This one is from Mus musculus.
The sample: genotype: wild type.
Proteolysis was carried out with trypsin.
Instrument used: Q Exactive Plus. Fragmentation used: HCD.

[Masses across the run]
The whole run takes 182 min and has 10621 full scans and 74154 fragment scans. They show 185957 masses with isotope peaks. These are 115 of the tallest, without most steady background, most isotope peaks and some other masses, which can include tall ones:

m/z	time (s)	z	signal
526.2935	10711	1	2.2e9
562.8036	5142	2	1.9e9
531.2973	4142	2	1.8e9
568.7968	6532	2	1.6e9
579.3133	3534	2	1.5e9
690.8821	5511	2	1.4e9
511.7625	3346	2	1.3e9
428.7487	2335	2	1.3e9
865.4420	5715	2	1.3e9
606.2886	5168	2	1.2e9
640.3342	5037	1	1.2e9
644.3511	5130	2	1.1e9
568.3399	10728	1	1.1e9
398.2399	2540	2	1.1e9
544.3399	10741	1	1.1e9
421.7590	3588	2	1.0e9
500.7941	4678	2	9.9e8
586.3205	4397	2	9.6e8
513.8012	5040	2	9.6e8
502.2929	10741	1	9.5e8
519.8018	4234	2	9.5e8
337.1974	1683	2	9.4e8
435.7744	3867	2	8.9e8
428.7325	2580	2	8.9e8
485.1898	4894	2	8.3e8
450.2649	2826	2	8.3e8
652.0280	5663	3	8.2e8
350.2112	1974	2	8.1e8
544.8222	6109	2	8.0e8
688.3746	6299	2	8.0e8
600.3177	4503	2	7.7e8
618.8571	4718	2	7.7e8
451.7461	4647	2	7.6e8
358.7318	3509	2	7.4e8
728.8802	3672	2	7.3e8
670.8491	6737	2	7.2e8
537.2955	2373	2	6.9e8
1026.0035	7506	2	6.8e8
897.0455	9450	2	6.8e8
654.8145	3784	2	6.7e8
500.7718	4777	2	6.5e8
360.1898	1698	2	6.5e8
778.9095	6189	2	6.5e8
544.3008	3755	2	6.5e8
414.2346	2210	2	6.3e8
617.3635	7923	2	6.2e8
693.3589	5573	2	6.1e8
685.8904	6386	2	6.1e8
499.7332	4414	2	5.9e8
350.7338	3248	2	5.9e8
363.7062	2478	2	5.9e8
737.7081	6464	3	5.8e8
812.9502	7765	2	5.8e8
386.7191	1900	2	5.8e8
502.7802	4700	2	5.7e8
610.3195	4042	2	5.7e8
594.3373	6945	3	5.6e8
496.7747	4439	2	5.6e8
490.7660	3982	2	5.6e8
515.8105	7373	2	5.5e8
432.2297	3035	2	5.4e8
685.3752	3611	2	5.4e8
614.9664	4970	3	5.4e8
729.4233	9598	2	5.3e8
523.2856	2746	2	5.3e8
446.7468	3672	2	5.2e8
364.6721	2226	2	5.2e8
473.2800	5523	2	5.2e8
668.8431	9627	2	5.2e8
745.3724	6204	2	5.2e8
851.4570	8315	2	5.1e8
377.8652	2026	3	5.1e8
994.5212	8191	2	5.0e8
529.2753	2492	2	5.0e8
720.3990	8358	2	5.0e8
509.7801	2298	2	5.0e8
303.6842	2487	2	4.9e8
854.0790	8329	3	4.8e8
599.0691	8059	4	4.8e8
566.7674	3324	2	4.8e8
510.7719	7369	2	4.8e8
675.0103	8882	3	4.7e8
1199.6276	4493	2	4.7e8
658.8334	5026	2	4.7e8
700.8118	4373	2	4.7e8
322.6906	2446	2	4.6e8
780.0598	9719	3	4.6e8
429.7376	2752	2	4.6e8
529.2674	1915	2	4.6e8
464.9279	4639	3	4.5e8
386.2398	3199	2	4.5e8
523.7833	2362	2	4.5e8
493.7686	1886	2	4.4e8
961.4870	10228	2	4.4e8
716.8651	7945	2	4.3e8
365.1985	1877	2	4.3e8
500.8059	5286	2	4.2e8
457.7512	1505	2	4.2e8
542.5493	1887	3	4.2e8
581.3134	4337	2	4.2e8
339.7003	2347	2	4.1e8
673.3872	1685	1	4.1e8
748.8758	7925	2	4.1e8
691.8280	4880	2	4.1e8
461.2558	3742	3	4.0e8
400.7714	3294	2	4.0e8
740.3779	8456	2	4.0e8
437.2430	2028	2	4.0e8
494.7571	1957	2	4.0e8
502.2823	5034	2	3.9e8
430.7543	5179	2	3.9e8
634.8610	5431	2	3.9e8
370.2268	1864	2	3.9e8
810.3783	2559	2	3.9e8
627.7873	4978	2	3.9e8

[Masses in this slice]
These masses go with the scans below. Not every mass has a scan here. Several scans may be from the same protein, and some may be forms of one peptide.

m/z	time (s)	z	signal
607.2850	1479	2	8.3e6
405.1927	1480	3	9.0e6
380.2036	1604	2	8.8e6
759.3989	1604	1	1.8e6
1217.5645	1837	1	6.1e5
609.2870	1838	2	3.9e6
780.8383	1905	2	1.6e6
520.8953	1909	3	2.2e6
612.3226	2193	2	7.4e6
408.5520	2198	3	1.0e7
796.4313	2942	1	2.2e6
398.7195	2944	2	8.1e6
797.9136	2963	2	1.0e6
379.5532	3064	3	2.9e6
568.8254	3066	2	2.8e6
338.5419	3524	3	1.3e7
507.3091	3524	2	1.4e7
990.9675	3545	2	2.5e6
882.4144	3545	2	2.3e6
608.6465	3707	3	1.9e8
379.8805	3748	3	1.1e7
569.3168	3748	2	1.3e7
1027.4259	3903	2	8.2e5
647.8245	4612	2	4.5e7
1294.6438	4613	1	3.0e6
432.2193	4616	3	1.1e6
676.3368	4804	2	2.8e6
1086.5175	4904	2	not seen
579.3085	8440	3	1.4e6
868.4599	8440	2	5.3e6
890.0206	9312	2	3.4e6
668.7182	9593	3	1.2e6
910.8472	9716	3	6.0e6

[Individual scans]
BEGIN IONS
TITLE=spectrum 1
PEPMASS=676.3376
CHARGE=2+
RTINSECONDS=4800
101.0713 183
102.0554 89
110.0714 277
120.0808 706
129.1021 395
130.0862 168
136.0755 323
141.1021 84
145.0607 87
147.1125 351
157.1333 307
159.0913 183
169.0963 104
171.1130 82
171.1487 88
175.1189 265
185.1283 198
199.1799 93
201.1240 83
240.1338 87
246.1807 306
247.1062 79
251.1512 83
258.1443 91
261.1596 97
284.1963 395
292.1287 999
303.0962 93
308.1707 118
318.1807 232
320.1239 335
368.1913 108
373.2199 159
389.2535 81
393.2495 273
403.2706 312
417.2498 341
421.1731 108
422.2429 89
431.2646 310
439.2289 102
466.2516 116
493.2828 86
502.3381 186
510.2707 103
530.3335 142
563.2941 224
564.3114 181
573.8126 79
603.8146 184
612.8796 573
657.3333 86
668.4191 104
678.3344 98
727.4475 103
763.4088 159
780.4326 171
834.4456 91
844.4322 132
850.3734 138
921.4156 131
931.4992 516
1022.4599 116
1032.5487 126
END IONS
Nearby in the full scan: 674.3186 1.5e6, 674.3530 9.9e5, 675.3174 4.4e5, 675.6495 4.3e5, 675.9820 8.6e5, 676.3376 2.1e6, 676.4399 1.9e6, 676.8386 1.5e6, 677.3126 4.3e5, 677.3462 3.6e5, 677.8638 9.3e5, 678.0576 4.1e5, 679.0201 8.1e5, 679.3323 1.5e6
Proposed peptides:
- (+57.02)-DFTPAAQAAFQK, probability 0.50
- D(+57.02)FTPAAQAAFQK, probability 0.15
Too few site-determining ions to place the modification firmly.
Peak annotations, assuming the first: 101.0713 (imm Q), 120.0808 (imm F), 129.1021 (y1-H2O), 130.0862 (y1-NH3), 145.0607 (a1), 147.1125 (y1), 240.1338 (int PAA), 258.1443 (y2-NH3), 292.1287 (a2), 320.1239 (b2), 368.1913 (int PAAQ), 421.1731 (b3), 422.2429 (y3), 439.2289 (int PAAQA), 466.2516 (y9 2+), 493.2828 (y4), 510.2707 (int PAAQAA), 564.3114 (y5), 763.4088 (y7), 834.4456 (y8), 931.4992 (y9), 1032.5487 (y10)

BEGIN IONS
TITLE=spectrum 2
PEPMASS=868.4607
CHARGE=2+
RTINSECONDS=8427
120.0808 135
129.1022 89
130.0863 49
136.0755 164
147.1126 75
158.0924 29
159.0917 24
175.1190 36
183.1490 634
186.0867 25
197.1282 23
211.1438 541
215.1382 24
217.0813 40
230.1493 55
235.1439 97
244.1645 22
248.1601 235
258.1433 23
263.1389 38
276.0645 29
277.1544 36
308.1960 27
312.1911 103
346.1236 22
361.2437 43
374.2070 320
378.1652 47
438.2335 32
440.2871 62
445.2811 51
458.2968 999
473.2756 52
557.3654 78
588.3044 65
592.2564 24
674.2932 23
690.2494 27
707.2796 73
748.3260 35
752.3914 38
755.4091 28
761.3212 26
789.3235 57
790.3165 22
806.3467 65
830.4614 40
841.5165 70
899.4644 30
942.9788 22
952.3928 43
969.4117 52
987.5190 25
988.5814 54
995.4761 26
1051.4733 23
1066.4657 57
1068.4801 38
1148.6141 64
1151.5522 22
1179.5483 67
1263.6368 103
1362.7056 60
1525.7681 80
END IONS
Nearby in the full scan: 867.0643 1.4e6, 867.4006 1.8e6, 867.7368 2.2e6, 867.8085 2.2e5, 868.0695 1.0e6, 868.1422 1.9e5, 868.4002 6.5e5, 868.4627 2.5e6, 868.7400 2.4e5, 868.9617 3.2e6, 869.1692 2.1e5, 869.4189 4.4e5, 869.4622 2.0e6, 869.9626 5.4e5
Proposed peptides:
- PIYVDC(+57.02)FGNLVPLTK, probability 0.99
Peak annotations: 120.0808 (imm F), 129.1022 (y1-H2O), 130.0863 (y1-NH3), 136.0755 (imm Y), 147.1126 (y1), 183.1490 (a2), 197.1282 (int VP), 211.1438 (b2), 215.1382 (int LT), 230.1493 (y2-H2O), 235.1439 (int YV-CO), 248.1601 (y2), 263.1389 (int YV), 276.0645 (int DC(+57.02)), 277.1544 (int IY), 312.1911 (int PLT), 361.2437 (y3), 374.2070 (b3), 378.1652 (int YVD), 440.2871 (y4-H2O), 445.2811 (a4), 458.2968 (y4), 473.2756 (b4), 557.3654 (y5), 588.3044 (b5), 748.3260 (b6), 841.5165 (y8), 988.5814 (y9), 1066.4657 (b9), 1148.6141 (y10), 1151.5522 (a10), 1179.5483 (b10), 1263.6368 (y11), 1362.7056 (y12), 1525.7681 (y13)

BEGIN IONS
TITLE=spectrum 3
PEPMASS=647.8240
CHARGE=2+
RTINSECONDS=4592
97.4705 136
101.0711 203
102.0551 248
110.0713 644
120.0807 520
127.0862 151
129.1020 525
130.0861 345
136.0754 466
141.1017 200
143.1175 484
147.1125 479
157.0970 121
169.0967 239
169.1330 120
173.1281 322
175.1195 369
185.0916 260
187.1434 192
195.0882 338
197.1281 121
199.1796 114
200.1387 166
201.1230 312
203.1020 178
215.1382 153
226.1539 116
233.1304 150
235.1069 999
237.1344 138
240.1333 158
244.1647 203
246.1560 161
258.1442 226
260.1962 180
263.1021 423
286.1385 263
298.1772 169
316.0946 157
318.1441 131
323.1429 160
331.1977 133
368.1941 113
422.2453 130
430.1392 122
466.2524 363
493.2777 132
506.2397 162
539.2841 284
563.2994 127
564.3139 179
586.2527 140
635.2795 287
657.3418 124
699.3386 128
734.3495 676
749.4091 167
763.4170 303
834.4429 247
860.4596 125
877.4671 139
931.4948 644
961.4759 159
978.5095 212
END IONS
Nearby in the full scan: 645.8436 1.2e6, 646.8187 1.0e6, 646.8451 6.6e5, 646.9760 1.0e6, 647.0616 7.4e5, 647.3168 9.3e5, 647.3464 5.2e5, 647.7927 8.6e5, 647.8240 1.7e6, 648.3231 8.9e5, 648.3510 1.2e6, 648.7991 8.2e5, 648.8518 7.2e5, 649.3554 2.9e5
Proposed peptides:
- DFTPAAQAAFQK, probability 0.99
Peak annotations: 101.0711 (imm Q), 120.0807 (imm F), 129.1020 (y1-H2O), 130.0861 (y1-NH3), 147.1125 (y1), 235.1069 (a2), 240.1333 (int PAA), 258.1442 (y2-NH3), 263.1021 (b2), 368.1941 (int PAAQ), 422.2453 (y3), 466.2524 (y9 2+), 493.2777 (y4), 564.3139 (y5), 763.4170 (y7), 834.4429 (y8), 931.4948 (y9)

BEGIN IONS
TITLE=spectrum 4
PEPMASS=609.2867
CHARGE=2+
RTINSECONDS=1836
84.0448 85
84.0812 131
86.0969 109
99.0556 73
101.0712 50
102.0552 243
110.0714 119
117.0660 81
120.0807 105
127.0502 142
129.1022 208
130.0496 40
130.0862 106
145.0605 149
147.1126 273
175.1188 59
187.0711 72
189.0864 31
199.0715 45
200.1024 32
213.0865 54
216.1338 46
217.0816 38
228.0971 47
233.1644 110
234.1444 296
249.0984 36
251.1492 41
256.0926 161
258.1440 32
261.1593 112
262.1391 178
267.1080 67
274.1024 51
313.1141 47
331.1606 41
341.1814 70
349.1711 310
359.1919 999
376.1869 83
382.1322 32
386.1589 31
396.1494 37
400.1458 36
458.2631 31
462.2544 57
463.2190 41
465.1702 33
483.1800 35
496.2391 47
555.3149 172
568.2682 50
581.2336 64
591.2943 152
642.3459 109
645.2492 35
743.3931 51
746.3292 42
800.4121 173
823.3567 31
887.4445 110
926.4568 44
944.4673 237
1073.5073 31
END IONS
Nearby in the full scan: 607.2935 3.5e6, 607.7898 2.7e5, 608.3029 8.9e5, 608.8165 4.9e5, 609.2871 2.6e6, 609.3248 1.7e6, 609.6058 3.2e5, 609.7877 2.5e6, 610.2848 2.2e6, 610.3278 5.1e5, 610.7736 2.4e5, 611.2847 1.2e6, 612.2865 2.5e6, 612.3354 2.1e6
Proposed peptides:
- GSEGSGTSPVPDK, probability 0.99
Peak annotations: 84.0448 (imm E-H2O), 84.0812 (imm K-NH3), 102.0552 (imm E), 117.0660 (a2), 127.0502 (b2-H2O), 129.1022 (y1-H2O), 130.0862 (y1-NH3), 145.0605 (b2), 147.1126 (y1), 187.0711 (int EG), 189.0864 (int TS), 199.0715 (int SE-H2O), 213.0865 (int PD), 217.0816 (int SE), 256.0926 (b3-H2O), 262.1391 (y2), 274.1024 (b3), 313.1141 (b4-H2O), 341.1814 (y3-H2O), 359.1919 (y3), 400.1458 (b5-H2O), 458.2631 (y4), 555.3149 (y5), 642.3459 (y6), 645.2492 (b8-H2O), 743.3931 (y7), 800.4121 (y8), 887.4445 (y9), 926.4568 (y10-H2O), 944.4673 (y10), 1073.5073 (y11)

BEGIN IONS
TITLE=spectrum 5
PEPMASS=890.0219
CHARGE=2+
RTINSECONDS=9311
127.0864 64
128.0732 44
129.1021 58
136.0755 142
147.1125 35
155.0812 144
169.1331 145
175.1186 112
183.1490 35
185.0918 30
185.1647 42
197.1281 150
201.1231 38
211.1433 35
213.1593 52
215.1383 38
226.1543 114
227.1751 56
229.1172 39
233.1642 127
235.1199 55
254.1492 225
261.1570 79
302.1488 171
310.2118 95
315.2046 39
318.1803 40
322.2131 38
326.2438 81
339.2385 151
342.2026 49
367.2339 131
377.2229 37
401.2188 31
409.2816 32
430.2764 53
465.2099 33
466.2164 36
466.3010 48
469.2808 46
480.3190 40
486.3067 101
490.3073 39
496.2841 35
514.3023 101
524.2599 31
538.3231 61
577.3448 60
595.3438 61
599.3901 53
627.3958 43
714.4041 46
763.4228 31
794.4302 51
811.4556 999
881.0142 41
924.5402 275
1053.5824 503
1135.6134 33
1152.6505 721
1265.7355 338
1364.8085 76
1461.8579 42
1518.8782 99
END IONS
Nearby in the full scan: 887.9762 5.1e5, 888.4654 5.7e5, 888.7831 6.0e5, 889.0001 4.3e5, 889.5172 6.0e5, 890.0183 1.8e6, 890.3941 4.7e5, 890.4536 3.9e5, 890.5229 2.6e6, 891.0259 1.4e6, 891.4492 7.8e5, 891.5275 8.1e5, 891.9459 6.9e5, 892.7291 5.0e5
Proposed peptides:
- FLGPVIVEIPHFAALR, probability 0.99
Peak annotations: 127.0864 (int GP-CO), 155.0812 (int GP), 169.1331 (int PV-CO), 175.1186 (y1), 183.1490 (int IP-CO), 185.1647 (int VI-CO), 197.1281 (int PV), 201.1231 (int VE-CO), 211.1433 (int IP), 213.1593 (int VI), 229.1172 (int VE), 233.1642 (a2), 235.1199 (int PH), 254.1492 (int GPV), 261.1570 (b2), 310.2118 (int PVI), 318.1803 (b3), 342.2026 (int IVE), 367.2339 (int LGPV), 409.2816 (int PVIV), 430.2764 (y4), 486.3067 (a5), 514.3023 (b5), 524.2599 (int PHFAA), 538.3231 (int PVIVE), 577.3448 (y5), 714.4041 (y6), 794.4302 (y7-NH3), 811.4556 (y7), 881.0142 (precursor-H2O 2+), 924.5402 (y8), 1053.5824 (y9), 1152.6505 (y10), 1265.7355 (y11), 1364.8085 (y12), 1461.8579 (y13), 1518.8782 (y14)

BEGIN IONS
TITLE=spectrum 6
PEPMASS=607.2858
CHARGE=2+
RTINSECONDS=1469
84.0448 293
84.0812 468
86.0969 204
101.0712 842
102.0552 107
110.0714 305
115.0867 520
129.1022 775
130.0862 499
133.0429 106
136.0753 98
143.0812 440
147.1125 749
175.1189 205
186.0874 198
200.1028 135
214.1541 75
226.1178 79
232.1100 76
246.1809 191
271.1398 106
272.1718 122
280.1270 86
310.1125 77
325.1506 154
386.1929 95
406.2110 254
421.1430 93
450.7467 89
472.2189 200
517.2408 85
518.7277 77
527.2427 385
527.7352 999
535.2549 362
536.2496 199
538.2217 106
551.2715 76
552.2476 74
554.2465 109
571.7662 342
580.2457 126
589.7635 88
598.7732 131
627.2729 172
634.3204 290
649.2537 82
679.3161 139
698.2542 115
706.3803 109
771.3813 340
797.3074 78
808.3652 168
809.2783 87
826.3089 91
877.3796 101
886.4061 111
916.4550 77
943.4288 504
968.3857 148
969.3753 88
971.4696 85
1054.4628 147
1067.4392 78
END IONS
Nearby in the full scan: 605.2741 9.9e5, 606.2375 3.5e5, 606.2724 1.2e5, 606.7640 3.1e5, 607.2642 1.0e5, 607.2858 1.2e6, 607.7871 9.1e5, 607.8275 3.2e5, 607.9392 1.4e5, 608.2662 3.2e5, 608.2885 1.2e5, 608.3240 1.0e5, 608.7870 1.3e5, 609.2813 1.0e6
Proposed peptides:
- AAQGDHVEC(+57.02)VK, probability 0.99
Peak annotations: 84.0448 (imm E-H2O), 84.0812 (imm K-NH3), 101.0712 (imm Q), 102.0552 (imm E), 110.0714 (imm H), 115.0867 (a2), 129.1022 (y1-H2O), 130.0862 (y1-NH3), 133.0429 (imm C(cam)), 143.0812 (b2), 147.1125 (y1), 186.0874 (int QG), 200.1028 (int AQ), 246.1809 (y2), 271.1398 (b3), 310.1125 (int GDH), 386.1929 (y6 2+), 406.2110 (y3), 472.2189 (y8 2+), 517.2408 (y4-H2O), 527.2427 (y9-H2O 2+), 527.7352 (y9-NH3 2+), 535.2549 (y4), 536.2496 (y9 2+), 552.2476 (a6), 571.7662 (y10 2+), 580.2457 (b6), 598.7732 (precursor-NH3 2+), 634.3204 (y5), 679.3161 (b7), 771.3813 (y6), 808.3652 (b8), 886.4061 (y7), 943.4288 (y8), 968.3857 (b9), 1054.4628 (y9-NH3)

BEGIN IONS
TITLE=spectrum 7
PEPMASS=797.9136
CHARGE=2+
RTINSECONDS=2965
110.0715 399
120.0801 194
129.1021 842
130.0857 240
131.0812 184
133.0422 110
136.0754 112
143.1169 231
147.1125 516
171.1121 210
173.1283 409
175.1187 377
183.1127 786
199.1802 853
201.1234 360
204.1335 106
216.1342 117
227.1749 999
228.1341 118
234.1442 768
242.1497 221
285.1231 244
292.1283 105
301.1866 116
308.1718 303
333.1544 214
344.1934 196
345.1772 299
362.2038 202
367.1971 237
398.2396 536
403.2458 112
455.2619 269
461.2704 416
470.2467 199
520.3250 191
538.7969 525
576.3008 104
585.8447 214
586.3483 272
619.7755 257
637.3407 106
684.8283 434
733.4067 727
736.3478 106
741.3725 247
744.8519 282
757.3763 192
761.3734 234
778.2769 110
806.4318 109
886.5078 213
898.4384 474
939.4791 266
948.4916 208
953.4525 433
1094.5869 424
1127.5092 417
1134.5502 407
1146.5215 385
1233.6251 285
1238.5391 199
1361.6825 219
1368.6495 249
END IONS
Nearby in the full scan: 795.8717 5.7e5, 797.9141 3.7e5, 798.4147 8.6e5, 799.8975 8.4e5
Proposed peptides:
- LLLQNDHNADVQSK, probability 0.99
Peak annotations: 110.0715 (imm H), 129.1021 (y1-H2O), 130.0857 (y1-NH3), 147.1125 (y1), 199.1802 (a2), 216.1342 (y2-H2O), 227.1749 (b2), 228.1341 (int VQ), 234.1442 (y2), 242.1497 (int LQ), 344.1934 (y3-H2O), 345.1772 (y3-NH3), 362.2038 (y3), 461.2704 (y4), 576.3008 (y5), 619.7755 (y11-NH3 2+), 684.8283 (y12 2+), 741.3725 (y13 2+), 761.3734 (y7), 898.4384 (y8), 948.4916 (b8), 1127.5092 (y10), 1134.5502 (b10), 1233.6251 (b11), 1238.5391 (y11-NH3), 1361.6825 (b12), 1368.6495 (y12)

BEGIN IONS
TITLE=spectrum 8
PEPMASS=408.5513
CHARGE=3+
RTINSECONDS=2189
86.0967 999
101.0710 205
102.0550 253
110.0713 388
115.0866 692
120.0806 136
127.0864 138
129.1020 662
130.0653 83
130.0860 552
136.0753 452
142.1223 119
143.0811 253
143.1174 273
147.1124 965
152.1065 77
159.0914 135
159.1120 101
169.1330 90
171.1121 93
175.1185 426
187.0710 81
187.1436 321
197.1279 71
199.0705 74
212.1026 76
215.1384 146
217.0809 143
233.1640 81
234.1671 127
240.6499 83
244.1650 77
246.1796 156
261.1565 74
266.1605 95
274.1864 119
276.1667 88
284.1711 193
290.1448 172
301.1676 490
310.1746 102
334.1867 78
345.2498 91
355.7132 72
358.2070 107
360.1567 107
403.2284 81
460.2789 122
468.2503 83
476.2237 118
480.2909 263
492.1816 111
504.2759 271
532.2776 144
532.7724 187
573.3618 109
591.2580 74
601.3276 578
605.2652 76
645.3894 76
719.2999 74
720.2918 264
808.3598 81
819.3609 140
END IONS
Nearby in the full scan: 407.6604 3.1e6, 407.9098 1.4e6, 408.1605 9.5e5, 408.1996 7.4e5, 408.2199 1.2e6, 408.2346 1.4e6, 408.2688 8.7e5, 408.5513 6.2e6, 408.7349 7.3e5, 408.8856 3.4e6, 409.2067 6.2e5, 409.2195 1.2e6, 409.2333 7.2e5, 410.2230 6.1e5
Proposed peptides:
- AAQENHIDVVK, probability 0.99
Peak annotations: 86.0967 (imm L/I), 101.0710 (imm Q), 102.0550 (imm E), 110.0713 (imm H), 115.0866 (a2), 129.1020 (y1-H2O), 130.0860 (y1-NH3), 143.0811 (b2), 147.1124 (y1), 246.1796 (y2), 345.2498 (y3), 355.7132 (y6 2+), 460.2789 (y4), 468.2503 (y8-H2O 2+), 532.2776 (y9-H2O 2+), 532.7724 (y9-NH3 2+), 573.3618 (y5)

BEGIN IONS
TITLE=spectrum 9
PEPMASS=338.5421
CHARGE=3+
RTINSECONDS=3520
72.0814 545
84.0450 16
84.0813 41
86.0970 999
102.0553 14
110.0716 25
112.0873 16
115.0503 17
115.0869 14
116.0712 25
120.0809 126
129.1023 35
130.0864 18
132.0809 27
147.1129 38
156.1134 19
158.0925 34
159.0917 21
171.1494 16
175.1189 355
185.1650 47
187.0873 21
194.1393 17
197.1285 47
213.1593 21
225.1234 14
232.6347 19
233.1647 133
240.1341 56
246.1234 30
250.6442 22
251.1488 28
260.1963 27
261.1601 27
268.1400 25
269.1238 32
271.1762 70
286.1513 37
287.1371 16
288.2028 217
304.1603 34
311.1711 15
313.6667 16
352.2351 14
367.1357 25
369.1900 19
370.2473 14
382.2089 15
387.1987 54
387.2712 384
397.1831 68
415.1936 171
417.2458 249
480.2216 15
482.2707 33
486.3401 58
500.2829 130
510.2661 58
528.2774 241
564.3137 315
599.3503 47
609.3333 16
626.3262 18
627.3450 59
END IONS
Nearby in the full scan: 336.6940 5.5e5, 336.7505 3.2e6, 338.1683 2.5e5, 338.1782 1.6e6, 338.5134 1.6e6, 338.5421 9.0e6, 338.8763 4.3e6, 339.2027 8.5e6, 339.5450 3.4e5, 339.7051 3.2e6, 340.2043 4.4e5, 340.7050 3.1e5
Proposed peptides:
- ERELVVLR, probability 0.99
Peak annotations: 72.0814 (imm V), 84.0450 (imm E-H2O), 86.0970 (imm L/I), 102.0553 (a1), 112.0873 (imm R-NH3), 158.0925 (y1-NH3), 175.1189 (y1), 185.1650 (int LV-CO), 194.1393 (y3 2+), 213.1593 (int LV), 268.1400 (b2-H2O), 269.1238 (b2-NH3), 271.1762 (y2-NH3), 286.1513 (b2), 288.2028 (y2), 370.2473 (y3-NH3), 387.1987 (a3), 387.2712 (y3), 397.1831 (b3-H2O), 415.1936 (b3), 486.3401 (y4), 500.2829 (a4), 510.2661 (b4-H2O), 528.2774 (b4), 599.3503 (a5), 609.3333 (b5-H2O), 627.3450 (b5)

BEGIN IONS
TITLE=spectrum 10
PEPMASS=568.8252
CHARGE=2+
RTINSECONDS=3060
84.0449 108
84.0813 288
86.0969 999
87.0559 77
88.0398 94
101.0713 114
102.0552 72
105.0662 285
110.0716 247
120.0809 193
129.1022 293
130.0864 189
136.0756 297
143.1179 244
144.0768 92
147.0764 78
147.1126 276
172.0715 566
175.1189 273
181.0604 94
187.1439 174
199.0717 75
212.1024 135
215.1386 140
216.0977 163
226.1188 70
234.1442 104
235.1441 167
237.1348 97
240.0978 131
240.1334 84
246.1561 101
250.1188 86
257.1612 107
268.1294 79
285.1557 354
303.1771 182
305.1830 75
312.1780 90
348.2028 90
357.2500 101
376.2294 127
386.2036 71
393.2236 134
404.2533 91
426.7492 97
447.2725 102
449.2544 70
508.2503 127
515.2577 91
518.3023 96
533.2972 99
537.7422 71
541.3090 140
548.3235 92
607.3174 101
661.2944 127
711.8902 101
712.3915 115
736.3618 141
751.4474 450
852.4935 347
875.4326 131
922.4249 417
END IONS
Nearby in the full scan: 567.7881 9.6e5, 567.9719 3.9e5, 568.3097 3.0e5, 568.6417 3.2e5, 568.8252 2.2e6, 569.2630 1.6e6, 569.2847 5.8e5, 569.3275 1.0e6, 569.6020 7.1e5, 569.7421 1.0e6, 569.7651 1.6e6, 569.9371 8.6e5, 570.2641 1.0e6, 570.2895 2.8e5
Proposed peptides:
- NGITPLHVASK, probability 0.99
Peak annotations: 84.0813 (imm K-NH3), 86.0969 (imm L/I), 87.0559 (a1), 110.0716 (imm H), 129.1022 (y1-H2O), 130.0864 (y1-NH3), 144.0768 (a2), 147.1126 (y1), 172.0715 (b2), 187.1439 (int IT-CO), 215.1386 (int IT), 234.1442 (y2), 237.1348 (int HV), 257.1612 (a3), 268.1294 (b3-NH3), 285.1557 (b3), 305.1830 (y3), 348.2028 (int PLH), 376.2294 (y7 2+), 386.2036 (b4), 404.2533 (y4), 426.7492 (y8 2+), 447.2725 (int PLHV), 541.3090 (y5), 751.4474 (y7), 852.4935 (y8)
Likely interfering peptide: SQGEEVDFAR (2+), giving 175.1189 (y1), 216.0977 (b2), 246.1561 (y2), 393.2236 (y3), 508.2503 (y4), 607.3174 (y5), 736.3618 (y6), 922.4249 (y8)

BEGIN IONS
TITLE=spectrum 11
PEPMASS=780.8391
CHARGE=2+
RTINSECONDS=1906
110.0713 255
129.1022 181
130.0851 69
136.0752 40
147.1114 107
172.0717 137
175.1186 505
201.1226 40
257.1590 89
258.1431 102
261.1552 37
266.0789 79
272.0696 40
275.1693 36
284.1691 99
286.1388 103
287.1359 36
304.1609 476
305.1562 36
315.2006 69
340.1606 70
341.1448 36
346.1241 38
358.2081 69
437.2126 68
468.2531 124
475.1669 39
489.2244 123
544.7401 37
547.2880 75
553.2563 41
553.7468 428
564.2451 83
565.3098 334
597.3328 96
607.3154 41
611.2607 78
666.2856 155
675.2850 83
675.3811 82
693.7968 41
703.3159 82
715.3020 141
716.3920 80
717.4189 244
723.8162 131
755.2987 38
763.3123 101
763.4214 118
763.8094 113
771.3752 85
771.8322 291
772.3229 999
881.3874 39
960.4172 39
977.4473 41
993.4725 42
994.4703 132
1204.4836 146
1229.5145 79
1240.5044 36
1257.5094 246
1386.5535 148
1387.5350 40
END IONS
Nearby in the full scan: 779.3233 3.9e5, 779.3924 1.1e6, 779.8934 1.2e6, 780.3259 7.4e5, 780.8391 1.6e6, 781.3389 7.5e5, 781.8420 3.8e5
Proposed peptides:
- NPQDEQERMEER, probability 0.99
Peak annotations: 175.1186 (y1), 287.1359 (y2-NH3), 304.1609 (y2), 340.1606 (b3), 341.1448 (int PQD), 489.2244 (y7 2+), 544.7401 (y8-H2O 2+), 553.7468 (y8 2+), 564.2451 (y4), 611.2607 (y9 2+), 666.2856 (y10-H2O 2+), 675.2850 (y10 2+), 703.3159 (y5-NH3), 715.3020 (y11-NH3 2+), 723.8162 (y11 2+), 771.8322 (precursor-H2O 2+), 772.3229 (precursor-NH3 2+), 960.4172 (y7-NH3), 977.4473 (y7), 1204.4836 (y9-NH3), 1229.5145 (a10), 1257.5094 (b10), 1386.5535 (b11)

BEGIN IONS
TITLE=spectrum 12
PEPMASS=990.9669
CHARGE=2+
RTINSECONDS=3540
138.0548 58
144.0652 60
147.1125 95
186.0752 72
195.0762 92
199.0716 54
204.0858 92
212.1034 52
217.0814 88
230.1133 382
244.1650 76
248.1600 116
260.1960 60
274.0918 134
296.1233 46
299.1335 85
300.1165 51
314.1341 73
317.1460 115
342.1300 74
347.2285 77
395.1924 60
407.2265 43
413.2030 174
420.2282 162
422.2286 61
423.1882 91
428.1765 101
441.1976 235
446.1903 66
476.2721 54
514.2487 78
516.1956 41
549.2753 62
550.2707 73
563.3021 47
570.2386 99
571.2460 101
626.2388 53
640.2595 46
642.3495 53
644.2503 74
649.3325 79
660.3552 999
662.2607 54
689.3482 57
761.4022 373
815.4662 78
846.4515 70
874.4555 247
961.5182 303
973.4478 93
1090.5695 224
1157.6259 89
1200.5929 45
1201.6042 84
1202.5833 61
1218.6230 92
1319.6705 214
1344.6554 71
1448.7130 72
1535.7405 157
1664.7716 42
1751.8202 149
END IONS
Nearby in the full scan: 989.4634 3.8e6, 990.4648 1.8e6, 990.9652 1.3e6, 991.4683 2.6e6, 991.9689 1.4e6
Proposed peptides:
- TQSESETQESLTPSEVTK, probability 0.99
Peak annotations: 147.1125 (y1), 199.0716 (int SE-H2O), 212.1034 (b2-H2O), 217.0814 (int SE), 230.1133 (b2), 248.1600 (y2), 296.1233 (int PSE-H2O), 299.1335 (b3-H2O), 300.1165 (b3-NH3), 314.1341 (int PSE), 317.1460 (b3), 347.2285 (y3), 413.2030 (int PSEV), 428.1765 (b4-H2O), 446.1903 (b4), 476.2721 (y4), 514.2487 (int PSEVT), 516.1956 (b5-NH3), 563.3021 (y5), 642.3495 (y6-H2O), 644.2503 (b6-H2O), 660.3552 (y6), 662.2607 (b6), 761.4022 (y7), 961.5182 (y9), 1090.5695 (y10), 1201.6042 (y11-NH3), 1218.6230 (y11), 1319.6705 (y12), 1448.7130 (y13), 1535.7405 (y14), 1664.7716 (y15), 1751.8202 (y16)

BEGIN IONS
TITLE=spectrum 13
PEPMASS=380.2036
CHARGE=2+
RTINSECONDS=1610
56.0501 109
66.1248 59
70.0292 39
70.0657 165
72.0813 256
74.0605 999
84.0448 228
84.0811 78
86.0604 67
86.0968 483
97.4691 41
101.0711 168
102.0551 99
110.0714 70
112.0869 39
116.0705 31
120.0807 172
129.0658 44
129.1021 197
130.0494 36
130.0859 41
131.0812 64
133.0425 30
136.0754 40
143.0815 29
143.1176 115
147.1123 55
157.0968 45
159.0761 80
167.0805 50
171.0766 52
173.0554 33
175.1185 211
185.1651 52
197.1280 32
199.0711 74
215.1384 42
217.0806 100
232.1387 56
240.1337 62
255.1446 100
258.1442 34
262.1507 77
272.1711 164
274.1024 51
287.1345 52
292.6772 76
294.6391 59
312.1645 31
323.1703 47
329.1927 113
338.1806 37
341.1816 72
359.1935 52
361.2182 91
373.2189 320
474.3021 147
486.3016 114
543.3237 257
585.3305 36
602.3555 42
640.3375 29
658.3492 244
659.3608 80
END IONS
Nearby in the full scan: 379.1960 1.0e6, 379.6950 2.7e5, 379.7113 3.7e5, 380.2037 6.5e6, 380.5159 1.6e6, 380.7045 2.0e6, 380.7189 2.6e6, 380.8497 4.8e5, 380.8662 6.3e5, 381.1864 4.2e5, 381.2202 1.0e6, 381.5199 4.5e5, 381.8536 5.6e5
Proposed peptides:
- TGVTEPR, probability 0.95
Peak annotations: 70.0657 (imm P), 72.0813 (imm V), 74.0605 (a1), 84.0448 (imm E-H2O), 102.0551 (imm E), 112.0869 (imm R-NH3), 131.0812 (a2), 159.0761 (b2), 175.1185 (y1), 240.1337 (b3-H2O), 255.1446 (y2-NH3), 258.1442 (b3), 272.1711 (y2), 341.1816 (b4-H2O), 359.1935 (b4), 640.3375 (y6-H2O), 658.3492 (y6)

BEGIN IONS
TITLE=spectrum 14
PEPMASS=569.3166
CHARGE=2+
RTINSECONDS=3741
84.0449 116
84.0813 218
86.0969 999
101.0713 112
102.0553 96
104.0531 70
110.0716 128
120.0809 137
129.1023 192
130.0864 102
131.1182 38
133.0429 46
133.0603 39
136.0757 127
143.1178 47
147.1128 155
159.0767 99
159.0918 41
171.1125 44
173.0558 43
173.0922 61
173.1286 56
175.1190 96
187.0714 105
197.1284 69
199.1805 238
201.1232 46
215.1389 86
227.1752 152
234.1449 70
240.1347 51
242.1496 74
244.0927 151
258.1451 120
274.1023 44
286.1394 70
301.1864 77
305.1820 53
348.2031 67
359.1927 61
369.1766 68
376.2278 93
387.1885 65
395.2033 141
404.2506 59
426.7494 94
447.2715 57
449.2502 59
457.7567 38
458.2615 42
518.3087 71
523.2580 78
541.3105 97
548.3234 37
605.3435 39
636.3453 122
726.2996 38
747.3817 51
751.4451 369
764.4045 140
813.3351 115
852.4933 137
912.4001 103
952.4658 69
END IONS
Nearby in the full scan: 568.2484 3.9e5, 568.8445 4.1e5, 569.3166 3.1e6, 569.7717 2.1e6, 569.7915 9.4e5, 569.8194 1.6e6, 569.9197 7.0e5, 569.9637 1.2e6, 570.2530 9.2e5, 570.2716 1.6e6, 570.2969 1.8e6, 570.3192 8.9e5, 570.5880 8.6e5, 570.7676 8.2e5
Against scan 10, the neutral mass is about 0.98 Da heavier. The peaks in common include that scan's y2, y3, y4, y5, y7, y7 2+, y8 and y8 2+. Moved by the same mass: scan 10's b2 to 173.0558, b3 to 286.1394, b4 to 387.1885.
Proposed peptides:
- N(+0.98)GITPLHVASK, probability 0.98
Peak annotations: 84.0813 (imm K-NH3), 86.0969 (imm L/I), 110.0716 (imm H), 129.1023 (y1-H2O), 130.0864 (y1-NH3), 143.1178 (int GI-CO), 147.1128 (y1), 159.0767 (int AS), 171.1125 (int GI), 173.0558 (b2), 197.1284 (int IT-H2O), 215.1389 (int IT), 234.1449 (y2), 258.1451 (a3), 286.1394 (b3), 305.1820 (y3), 348.2031 (int PLH), 359.1927 (a4), 369.1766 (b4-H2O), 376.2278 (y7 2+), 387.1885 (b4), 395.2033 (int HVAS), 404.2506 (y4), 426.7494 (y8 2+), 447.2715 (int PLHV), 449.2502 (int TPLH), 518.3087 (int PLHVA), 541.3105 (y5), 605.3435 (int PLHVAS), 751.4451 (y7), 852.4933 (y8)

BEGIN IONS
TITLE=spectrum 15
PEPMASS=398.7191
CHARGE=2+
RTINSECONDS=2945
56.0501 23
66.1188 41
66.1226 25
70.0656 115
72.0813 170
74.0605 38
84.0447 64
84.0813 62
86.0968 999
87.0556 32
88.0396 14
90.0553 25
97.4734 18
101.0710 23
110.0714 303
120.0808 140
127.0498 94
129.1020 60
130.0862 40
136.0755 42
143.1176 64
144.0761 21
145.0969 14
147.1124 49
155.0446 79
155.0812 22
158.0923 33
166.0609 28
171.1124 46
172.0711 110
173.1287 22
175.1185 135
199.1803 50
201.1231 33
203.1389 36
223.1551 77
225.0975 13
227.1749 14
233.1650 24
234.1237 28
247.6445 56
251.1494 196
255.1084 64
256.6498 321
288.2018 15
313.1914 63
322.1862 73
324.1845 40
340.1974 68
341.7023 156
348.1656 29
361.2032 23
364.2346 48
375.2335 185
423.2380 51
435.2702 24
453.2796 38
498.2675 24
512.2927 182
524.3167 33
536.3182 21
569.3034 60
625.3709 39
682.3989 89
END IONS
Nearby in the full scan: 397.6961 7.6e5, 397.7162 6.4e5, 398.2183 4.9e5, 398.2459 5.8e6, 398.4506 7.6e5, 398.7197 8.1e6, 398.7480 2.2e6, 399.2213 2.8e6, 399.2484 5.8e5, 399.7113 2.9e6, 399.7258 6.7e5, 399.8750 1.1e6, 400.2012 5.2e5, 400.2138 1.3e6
Proposed peptides:
- GNTALHIA, probability 0.90
Peak annotations: 74.0605 (imm T), 86.0968 (imm L/I), 87.0556 (imm N), 90.0553 (y1), 110.0714 (imm H), 144.0761 (a2), 155.0446 (b2-NH3), 172.0711 (b2), 203.1389 (y2), 255.1084 (b3-H2O), 313.1914 (y6 2+), 322.1862 (y3-H2O), 340.1974 (y3), 361.2032 (y7-H2O 2+), 364.2346 (int LHI), 423.2380 (int TALH), 435.2702 (y4-H2O), 453.2796 (y4), 524.3167 (y5), 625.3709 (y6)

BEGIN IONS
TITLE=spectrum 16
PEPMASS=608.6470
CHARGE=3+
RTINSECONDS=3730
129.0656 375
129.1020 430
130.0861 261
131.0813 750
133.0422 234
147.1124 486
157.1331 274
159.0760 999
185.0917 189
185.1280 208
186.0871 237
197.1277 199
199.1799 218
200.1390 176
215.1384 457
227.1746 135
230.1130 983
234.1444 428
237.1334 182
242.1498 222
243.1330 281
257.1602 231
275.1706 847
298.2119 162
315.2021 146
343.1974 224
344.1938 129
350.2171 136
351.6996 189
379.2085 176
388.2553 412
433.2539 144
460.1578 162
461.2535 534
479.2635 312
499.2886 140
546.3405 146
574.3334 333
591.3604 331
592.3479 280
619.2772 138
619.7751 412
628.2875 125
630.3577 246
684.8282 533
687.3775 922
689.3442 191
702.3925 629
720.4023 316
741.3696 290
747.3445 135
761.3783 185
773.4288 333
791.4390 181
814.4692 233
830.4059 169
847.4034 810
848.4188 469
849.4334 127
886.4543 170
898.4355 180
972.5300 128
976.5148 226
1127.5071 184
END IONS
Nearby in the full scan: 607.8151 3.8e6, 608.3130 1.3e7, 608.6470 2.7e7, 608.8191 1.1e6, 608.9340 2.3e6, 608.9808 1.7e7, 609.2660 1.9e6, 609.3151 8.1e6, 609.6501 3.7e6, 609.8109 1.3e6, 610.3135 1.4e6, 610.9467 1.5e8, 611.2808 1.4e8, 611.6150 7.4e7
Against scan 7, this peptide measures about 229.11 Da heavier. The peaks in common include that scan's y1, y2, y7, y8, y10, y12 2+ and y13 2+.
Proposed peptides:
- SAALLLQNDHNADVQSK, probability 0.99
Peak annotations: 129.1020 (y1-H2O), 130.0861 (y1-NH3), 131.0813 (a2), 147.1124 (y1), 159.0760 (b2), 230.1130 (b3), 234.1444 (y2), 298.2119 (int ALL), 315.2021 (a4), 343.1974 (b4), 344.1938 (y3-H2O), 619.2772 (y11-H2O 2+), 619.7751 (y11-NH3 2+), 628.2875 (y11 2+), 684.8282 (y12 2+), 741.3696 (y13 2+), 761.3783 (y7), 830.4059 (b16-H2O 2+), 898.4355 (y8), 1127.5071 (y10)
Likely interfering peptide: EIVHIQAGQC(+57.02)GNQIGAK (3+), giving 243.1330 (b2), 275.1706 (y3), 388.2553 (y4), 479.2635 (b4), 592.3479 (b5), 630.3577 (y6), 687.3775 (y7), 720.4023 (b6), 791.4390 (b7), 847.4034 (y8), 976.5148 (b9)

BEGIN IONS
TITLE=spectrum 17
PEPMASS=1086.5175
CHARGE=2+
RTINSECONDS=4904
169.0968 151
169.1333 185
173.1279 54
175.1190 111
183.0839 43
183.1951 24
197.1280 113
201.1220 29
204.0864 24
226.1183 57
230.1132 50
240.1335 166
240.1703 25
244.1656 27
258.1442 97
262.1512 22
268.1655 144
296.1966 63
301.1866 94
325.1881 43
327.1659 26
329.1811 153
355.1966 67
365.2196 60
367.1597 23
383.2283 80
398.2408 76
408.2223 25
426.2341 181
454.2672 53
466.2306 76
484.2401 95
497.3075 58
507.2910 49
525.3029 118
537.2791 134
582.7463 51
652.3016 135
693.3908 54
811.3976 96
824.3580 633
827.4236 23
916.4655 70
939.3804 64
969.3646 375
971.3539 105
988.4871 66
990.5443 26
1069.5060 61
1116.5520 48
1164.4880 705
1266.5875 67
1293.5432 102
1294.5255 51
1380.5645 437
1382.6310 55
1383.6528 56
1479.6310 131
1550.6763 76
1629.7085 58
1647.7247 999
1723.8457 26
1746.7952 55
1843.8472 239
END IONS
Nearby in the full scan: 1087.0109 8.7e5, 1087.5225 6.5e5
Proposed peptides:
- VTGAPVPAVSEPQDGDDFQSR, probability 0.99
Peak annotations: 169.0968 (int AP), 169.1333 (int PV-CO), 173.1279 (a2), 175.1190 (y1), 197.1280 (int PV), 201.1220 (b2), 226.1183 (int PQ), 230.1132 (int TGA), 240.1335 (b3-H2O), 258.1442 (b3), 262.1512 (y2), 268.1655 (int APV), 301.1866 (a4), 325.1881 (int GAPV), 327.1659 (int TGAP), 329.1811 (b4), 355.1966 (int PAVS), 365.2196 (int APVP), 398.2408 (a5), 408.2223 (b5-H2O), 426.2341 (b5), 484.2401 (int PAVSE), 497.3075 (a6), 507.2910 (b6-H2O), 525.3029 (b6), 537.2791 (y4), 582.7463 (y10 2+), 652.3016 (y5), 693.3908 (b8), 824.3580 (y7), 939.3804 (y8), 1164.4880 (y10), 1293.5432 (y11), 1380.5645 (y12), 1479.6310 (y13), 1550.6763 (y14), 1629.7085 (y15-H2O), 1647.7247 (y15), 1746.7952 (y16), 1843.8472 (y17)

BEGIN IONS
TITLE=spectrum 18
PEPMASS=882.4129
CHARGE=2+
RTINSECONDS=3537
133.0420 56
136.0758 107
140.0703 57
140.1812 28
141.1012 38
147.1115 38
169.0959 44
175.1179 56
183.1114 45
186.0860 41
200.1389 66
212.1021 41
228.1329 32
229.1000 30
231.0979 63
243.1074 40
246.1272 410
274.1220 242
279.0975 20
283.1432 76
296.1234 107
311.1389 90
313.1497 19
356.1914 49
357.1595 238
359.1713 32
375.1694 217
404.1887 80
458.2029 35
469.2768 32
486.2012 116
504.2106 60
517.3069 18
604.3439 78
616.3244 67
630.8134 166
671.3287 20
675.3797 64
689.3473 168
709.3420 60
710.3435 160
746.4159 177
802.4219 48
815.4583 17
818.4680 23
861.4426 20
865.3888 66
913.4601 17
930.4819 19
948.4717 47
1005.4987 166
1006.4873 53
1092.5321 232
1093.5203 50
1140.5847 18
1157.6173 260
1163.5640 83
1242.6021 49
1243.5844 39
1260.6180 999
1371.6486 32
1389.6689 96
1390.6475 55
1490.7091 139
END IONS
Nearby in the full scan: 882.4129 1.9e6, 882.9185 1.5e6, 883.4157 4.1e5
Proposed peptides:
- C(+57.02)LTEPASGSDAASIQTR, probability 0.99
Peak annotations: 133.0420 (a1), 141.1012 (int PA-CO), 169.0959 (int PA), 175.1179 (y1), 231.0979 (int TE), 246.1272 (a2), 274.1220 (b2), 313.1497 (int PASG), 357.1595 (b3-H2O), 375.1694 (b3), 486.2012 (b4-H2O), 504.2106 (b4), 517.3069 (y4), 604.3439 (y5), 630.8134 (y13 2+), 675.3797 (y6), 746.4159 (y7), 861.4426 (y8), 948.4717 (y9), 1005.4987 (y10), 1092.5321 (y11), 1163.5640 (y12), 1242.6021 (y13-H2O), 1243.5844 (y13-NH3), 1260.6180 (y13), 1371.6486 (y14-H2O), 1389.6689 (y14), 1490.7091 (y15)

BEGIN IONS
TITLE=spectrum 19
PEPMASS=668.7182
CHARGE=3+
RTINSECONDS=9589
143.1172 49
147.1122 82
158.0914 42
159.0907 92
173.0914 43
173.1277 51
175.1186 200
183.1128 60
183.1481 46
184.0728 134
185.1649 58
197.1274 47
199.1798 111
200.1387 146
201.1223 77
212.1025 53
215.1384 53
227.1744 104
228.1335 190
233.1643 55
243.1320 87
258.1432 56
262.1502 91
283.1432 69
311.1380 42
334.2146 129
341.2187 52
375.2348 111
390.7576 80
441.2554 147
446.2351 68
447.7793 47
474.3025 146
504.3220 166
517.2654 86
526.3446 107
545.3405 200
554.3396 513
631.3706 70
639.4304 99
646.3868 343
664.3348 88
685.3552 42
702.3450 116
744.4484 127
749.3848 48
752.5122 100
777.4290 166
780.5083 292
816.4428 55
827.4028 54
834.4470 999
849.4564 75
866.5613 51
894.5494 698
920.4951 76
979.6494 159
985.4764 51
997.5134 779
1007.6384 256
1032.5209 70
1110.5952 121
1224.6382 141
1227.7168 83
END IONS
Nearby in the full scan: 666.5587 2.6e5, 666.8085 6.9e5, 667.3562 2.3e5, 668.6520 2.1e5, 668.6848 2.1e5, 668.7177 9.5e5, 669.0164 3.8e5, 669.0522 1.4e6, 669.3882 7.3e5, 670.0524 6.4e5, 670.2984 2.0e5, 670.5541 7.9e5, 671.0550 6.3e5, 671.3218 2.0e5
Proposed peptides:
- RVANILINLYGMTAVLSR, probability 0.99
Peak annotations: 158.0914 (y1-NH3), 173.0914 (int TA), 173.1277 (int LS-CO), 175.1186 (y1), 183.1128 (int LS-H2O), 199.1798 (int IL-CO), 200.1387 (int NI-CO), 201.1223 (int LS), 227.1744 (int IL), 228.1335 (int NI), 262.1502 (y2), 334.2146 (b6 2+), 341.2187 (int NIL), 375.2348 (y3), 390.7576 (b7 2+), 441.2554 (b4), 447.7793 (b8 2+), 474.3025 (y4), 504.3220 (b9 2+), 526.3446 (a5), 545.3405 (y5), 554.3396 (b5), 646.3868 (y6), 752.5122 (a7), 777.4290 (y7), 780.5083 (b7), 816.4428 (y8-H2O), 834.4470 (y8), 866.5613 (a8), 894.5494 (b8), 997.5134 (y9), 1007.6384 (b9), 1110.5952 (y10), 1224.6382 (y11), 1227.7168 (b11)

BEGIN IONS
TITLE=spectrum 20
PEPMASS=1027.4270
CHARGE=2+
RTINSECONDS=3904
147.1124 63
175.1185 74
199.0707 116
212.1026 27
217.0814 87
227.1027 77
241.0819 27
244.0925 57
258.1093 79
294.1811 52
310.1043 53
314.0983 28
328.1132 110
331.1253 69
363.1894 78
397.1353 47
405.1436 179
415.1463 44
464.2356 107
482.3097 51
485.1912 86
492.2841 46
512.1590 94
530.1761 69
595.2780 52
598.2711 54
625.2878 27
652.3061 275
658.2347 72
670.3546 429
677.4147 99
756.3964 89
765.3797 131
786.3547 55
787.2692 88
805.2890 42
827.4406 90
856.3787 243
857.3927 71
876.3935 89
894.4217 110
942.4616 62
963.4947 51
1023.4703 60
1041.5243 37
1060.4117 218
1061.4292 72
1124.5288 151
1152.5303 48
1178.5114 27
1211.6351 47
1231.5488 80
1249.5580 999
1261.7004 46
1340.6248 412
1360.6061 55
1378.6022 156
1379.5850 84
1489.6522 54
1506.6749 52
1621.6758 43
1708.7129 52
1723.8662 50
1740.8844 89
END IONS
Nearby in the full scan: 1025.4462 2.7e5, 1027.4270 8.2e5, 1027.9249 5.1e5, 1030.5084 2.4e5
Proposed peptides:
- ESESDQEPEEEIGMTSEK, probability 0.99
Peak annotations: 147.1124 (y1), 199.0707 (b2-H2O), 217.0814 (b2), 227.1027 (int EP), 244.0925 (int DQ), 258.1093 (int QE), 328.1132 (b3-H2O), 331.1253 (int SDQ), 363.1894 (y3), 415.1463 (b4-H2O), 464.2356 (y4), 485.1912 (int EPEE), 530.1761 (b5-H2O), 595.2780 (y5), 598.2711 (int PEEEI), 625.2878 (y11 2+), 652.3061 (y6), 658.2347 (b6-H2O), 765.3797 (y7), 787.2692 (b7-H2O), 805.2890 (b7), 894.4217 (y8), 1023.4703 (y9), 1152.5303 (y10), 1231.5488 (y11-H2O), 1249.5580 (y11), 1360.6061 (y12-H2O), 1378.6022 (y12), 1489.6522 (y13-NH3), 1506.6749 (y13), 1621.6758 (y14), 1708.7129 (y15)

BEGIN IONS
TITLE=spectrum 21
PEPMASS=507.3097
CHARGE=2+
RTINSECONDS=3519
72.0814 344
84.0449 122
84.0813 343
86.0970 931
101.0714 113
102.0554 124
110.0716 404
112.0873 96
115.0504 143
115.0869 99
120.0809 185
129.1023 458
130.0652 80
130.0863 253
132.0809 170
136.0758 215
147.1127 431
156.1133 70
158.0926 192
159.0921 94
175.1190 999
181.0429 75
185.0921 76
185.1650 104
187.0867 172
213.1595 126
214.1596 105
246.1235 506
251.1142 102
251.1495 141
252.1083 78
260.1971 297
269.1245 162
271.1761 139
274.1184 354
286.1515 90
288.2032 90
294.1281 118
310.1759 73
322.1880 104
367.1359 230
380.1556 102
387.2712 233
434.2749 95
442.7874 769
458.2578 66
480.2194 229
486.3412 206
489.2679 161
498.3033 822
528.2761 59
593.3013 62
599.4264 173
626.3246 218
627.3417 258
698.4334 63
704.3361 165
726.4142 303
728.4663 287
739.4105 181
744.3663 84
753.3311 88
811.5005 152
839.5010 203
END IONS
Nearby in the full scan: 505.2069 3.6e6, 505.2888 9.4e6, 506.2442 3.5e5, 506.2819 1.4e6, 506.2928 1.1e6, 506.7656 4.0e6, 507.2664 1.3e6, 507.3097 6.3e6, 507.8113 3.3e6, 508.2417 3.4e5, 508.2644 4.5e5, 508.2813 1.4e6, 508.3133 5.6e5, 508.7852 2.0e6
Same neutral mass as scan 9, in a different charge state and at about the same time. Shared peaks include scan 9's b2, b4, b5, y1, y2, y3 and y4.
Proposed peptides:
- ERELVVLR, probability 0.99
Peak annotations: 72.0814 (imm V), 84.0449 (imm E-H2O), 86.0970 (imm L/I), 102.0554 (a1), 112.0873 (imm R-NH3), 158.0926 (y1-NH3), 175.1190 (y1), 185.1650 (int LV-CO), 213.1595 (int LV), 269.1245 (b2-NH3), 271.1761 (y2-NH3), 286.1515 (b2), 288.2032 (y2), 387.2712 (y3), 434.2749 (y7-NH3 2+), 442.7874 (y7 2+), 486.3412 (y4), 498.3033 (precursor-H2O 2+), 528.2761 (b4), 599.4264 (y5), 627.3417 (b5), 726.4142 (b6), 728.4663 (y6), 811.5005 (a7), 839.5010 (b7)
Likely interfering peptide: SWLHNDLK (2+), giving 147.1127 (y1), 260.1971 (y2), 274.1184 (b2), 489.2679 (y4), 626.3246 (y5), 739.4105 (y6), 753.3311 (b6)

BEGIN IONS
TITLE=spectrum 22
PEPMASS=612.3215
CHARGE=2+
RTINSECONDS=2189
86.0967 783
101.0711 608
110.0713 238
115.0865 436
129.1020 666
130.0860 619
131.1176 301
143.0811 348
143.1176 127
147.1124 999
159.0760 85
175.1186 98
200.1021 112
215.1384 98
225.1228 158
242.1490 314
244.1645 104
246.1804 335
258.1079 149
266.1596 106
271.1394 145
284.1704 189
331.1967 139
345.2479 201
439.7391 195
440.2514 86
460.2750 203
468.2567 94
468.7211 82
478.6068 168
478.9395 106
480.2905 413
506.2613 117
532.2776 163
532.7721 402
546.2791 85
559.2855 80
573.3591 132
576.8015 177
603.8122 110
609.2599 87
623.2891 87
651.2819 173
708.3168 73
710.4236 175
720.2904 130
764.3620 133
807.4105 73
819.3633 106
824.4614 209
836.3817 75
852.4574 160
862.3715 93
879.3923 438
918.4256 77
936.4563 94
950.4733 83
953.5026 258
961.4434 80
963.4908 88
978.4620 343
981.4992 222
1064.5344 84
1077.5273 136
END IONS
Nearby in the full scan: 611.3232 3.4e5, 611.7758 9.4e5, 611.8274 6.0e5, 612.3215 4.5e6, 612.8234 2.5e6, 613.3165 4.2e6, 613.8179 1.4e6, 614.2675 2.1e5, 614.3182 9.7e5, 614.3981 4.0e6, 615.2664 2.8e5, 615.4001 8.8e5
The same neutral mass as scan 8, in a different charge state and at about the same time. Shared peaks include scan 8's b2, y1, y2, y3, y4 and y5.
Proposed peptides:
- AAQENHIDVVK, probability 0.99
Peak annotations: 86.0967 (imm L/I), 101.0711 (imm Q), 110.0713 (imm H), 115.0865 (a2), 129.1020 (y1-H2O), 130.0860 (y1-NH3), 143.0811 (b2), 147.1124 (y1), 200.1021 (int AQ), 246.1804 (y2), 258.1079 (int QE), 271.1394 (b3), 345.2479 (y3), 460.2750 (y4), 532.2776 (y9-H2O 2+), 532.7721 (y9-NH3 2+), 573.3591 (y5), 576.8015 (y10 2+), 603.8122 (precursor-NH3 2+), 623.2891 (a6), 651.2819 (b6), 710.4236 (y6), 764.3620 (b7), 824.4614 (y7), 862.3715 (b8-NH3), 879.3923 (b8), 953.5026 (y8), 961.4434 (b9-NH3), 978.4620 (b9), 1064.5344 (y9-NH3), 1077.5273 (b10)

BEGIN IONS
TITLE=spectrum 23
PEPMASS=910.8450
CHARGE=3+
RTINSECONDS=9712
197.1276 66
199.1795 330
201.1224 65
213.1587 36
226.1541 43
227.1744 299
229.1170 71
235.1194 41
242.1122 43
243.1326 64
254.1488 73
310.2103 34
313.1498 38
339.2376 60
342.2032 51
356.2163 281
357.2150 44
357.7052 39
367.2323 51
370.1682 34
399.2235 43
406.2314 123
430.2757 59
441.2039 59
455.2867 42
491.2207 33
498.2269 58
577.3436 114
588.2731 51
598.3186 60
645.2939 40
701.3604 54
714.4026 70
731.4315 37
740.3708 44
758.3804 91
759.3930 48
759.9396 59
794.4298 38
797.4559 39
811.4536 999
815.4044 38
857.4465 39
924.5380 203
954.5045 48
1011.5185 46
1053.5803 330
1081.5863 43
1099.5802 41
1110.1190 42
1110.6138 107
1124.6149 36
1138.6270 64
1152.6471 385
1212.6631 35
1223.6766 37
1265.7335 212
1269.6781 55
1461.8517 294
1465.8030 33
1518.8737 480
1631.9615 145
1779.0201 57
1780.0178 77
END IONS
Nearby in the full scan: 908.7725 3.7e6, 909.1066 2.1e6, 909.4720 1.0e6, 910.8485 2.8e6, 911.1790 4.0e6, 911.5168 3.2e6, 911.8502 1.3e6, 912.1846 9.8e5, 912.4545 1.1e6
Relative to scan 5, this peptide measures about 951.48 Da heavier. Shared peaks include scan 5's y6, y7, y8, y9, y10, y11, y13 and y14. Shifted by that mass: that scan's b2 to 1212.6631 (b12 here), b3 to 1269.6781 (b13 here), b5 to 1465.8030 (b15 here).
Proposed peptides:
- LIEVGPSGAQFLGPVIVEIPHFAALR, probability 0.90
Peak annotations: 197.1276 (int PV), 199.1795 (a2), 201.1224 (int EV-CO), 213.1587 (int VI), 227.1744 (b2), 229.1170 (int EV), 235.1194 (int PH), 242.1122 (int GPS), 243.1326 (int IE), 254.1488 (int VGP), 310.2103 (int PVI), 313.1498 (int PSGA), 342.2032 (int IEV), 356.2163 (b3), 357.7052 (y6 2+), 367.2323 (int LGPV), 399.2235 (int IEVG), 406.2314 (y7 2+), 430.2757 (y4), 455.2867 (b4), 577.3436 (y5), 588.2731 (int PSGAQF), 714.4026 (y6), 731.4315 (y13 2+), 759.9396 (y14 2+), 794.4298 (y7-NH3), 811.4536 (y7), 924.5380 (y8), 1053.5803 (y9), 1099.5802 (b11), 1110.1190 (y21 2+), 1110.6138 (y21 2+ isotope), 1138.6270 (y22 2+), 1152.6471 (y10), 1212.6631 (b12), 1265.7335 (y11), 1269.6781 (b13), 1461.8517 (y13), 1465.8030 (b15), 1518.8737 (y14), 1631.9615 (y15), 1779.0201 (y16), 1780.0178 (y16 isotope)

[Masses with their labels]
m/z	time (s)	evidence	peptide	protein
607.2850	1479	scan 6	AAQGDHVEC(+57.02)VK	Ank2
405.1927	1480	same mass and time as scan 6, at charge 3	AAQGDHVEC(+57.02)VK	Ank2
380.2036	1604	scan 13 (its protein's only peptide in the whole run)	TGVTEPR	Ifi47 (rests on one peptide)
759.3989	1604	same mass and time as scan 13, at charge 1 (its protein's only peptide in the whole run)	TGVTEPR	Ifi47 (rests on one peptide)
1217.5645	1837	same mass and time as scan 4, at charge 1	GSEGSGTSPVPDK	Mrps2
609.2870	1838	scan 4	GSEGSGTSPVPDK	Mrps2
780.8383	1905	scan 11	NPQDEQERMEER	a variant or close relative of Ank2
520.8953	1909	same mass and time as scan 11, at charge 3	NPQDEQERMEER	a variant or close relative of Ank2
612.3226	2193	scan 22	AAQENHIDVVK	Ank2
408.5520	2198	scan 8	AAQENHIDVVK	Ank2
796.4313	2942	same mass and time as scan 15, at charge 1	GNTALHIA	Ank2 (or a close relative)
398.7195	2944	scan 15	GNTALHIA	Ank2 (or a close relative)
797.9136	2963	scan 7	LLLQNDHNADVQSK	Ank2
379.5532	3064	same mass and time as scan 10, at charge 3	NGITPLHVASK	Ank2
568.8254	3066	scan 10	NGITPLHVASK	Ank2
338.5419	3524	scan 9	ERELVVLR	Ank2
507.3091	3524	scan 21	ERELVVLR	Ank2
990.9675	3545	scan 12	TQSESETQESLTPSEVTK	Ank2
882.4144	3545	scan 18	C(+57.02)LTEPASGSDAASIQTR	Acad9
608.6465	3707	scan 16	SAALLLQNDHNADVQSK	Ank2
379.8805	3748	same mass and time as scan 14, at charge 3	N(+0.98)GITPLHVASK	Ank2
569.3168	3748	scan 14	N(+0.98)GITPLHVASK	Ank2
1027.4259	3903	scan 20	ESESDQEPEEEIGMTSEK	Ank2
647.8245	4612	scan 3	DFTPAAQAAFQK	Hbb-bs (or a close relative)
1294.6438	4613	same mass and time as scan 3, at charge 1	DFTPAAQAAFQK	Hbb-bs (or a close relative)
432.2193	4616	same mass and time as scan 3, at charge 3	DFTPAAQAAFQK	Hbb-bs (or a close relative)
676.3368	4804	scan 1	(+57.02)-DFTPAAQAAFQK (uncertain)	Hbb-bs (or a close relative), if the peptide is right
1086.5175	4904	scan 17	VTGAPVPAVSEPQDGDDFQSR	Mrps2
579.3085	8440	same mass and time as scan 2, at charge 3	PIYVDC(+57.02)FGNLVPLTK	Ank2
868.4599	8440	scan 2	PIYVDC(+57.02)FGNLVPLTK	Ank2
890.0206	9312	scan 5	FLGPVIVEIPHFAALR	Ank2
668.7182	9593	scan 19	RVANILINLYGMTAVLSR	Acad9
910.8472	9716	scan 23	LIEVGPSGAQFLGPVIVEIPHFAALR	Ank2

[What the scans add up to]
- Scans 2, 5, 6, 7, 8, 9, 10, 11, 12, 14, 15, 16, 20, 21, 22 and 23: 13 peptides of Ankyrin-2 (Ank2, Q8C8R3) or of its close relatives.
- Scans 4 and 17: 2 peptides of Small ribosomal subunit protein uS2m (Mrps2, Q924T2). These scans cover residues 38-58 and 275-287 of its 291 residues.
- Scans 18 and 19: 2 peptides of Complex I assembly factor ACAD9, mitochondrial (Acad9, Q8JZN5). These scans cover residues 183-199 and 536-553 of its 625 residues.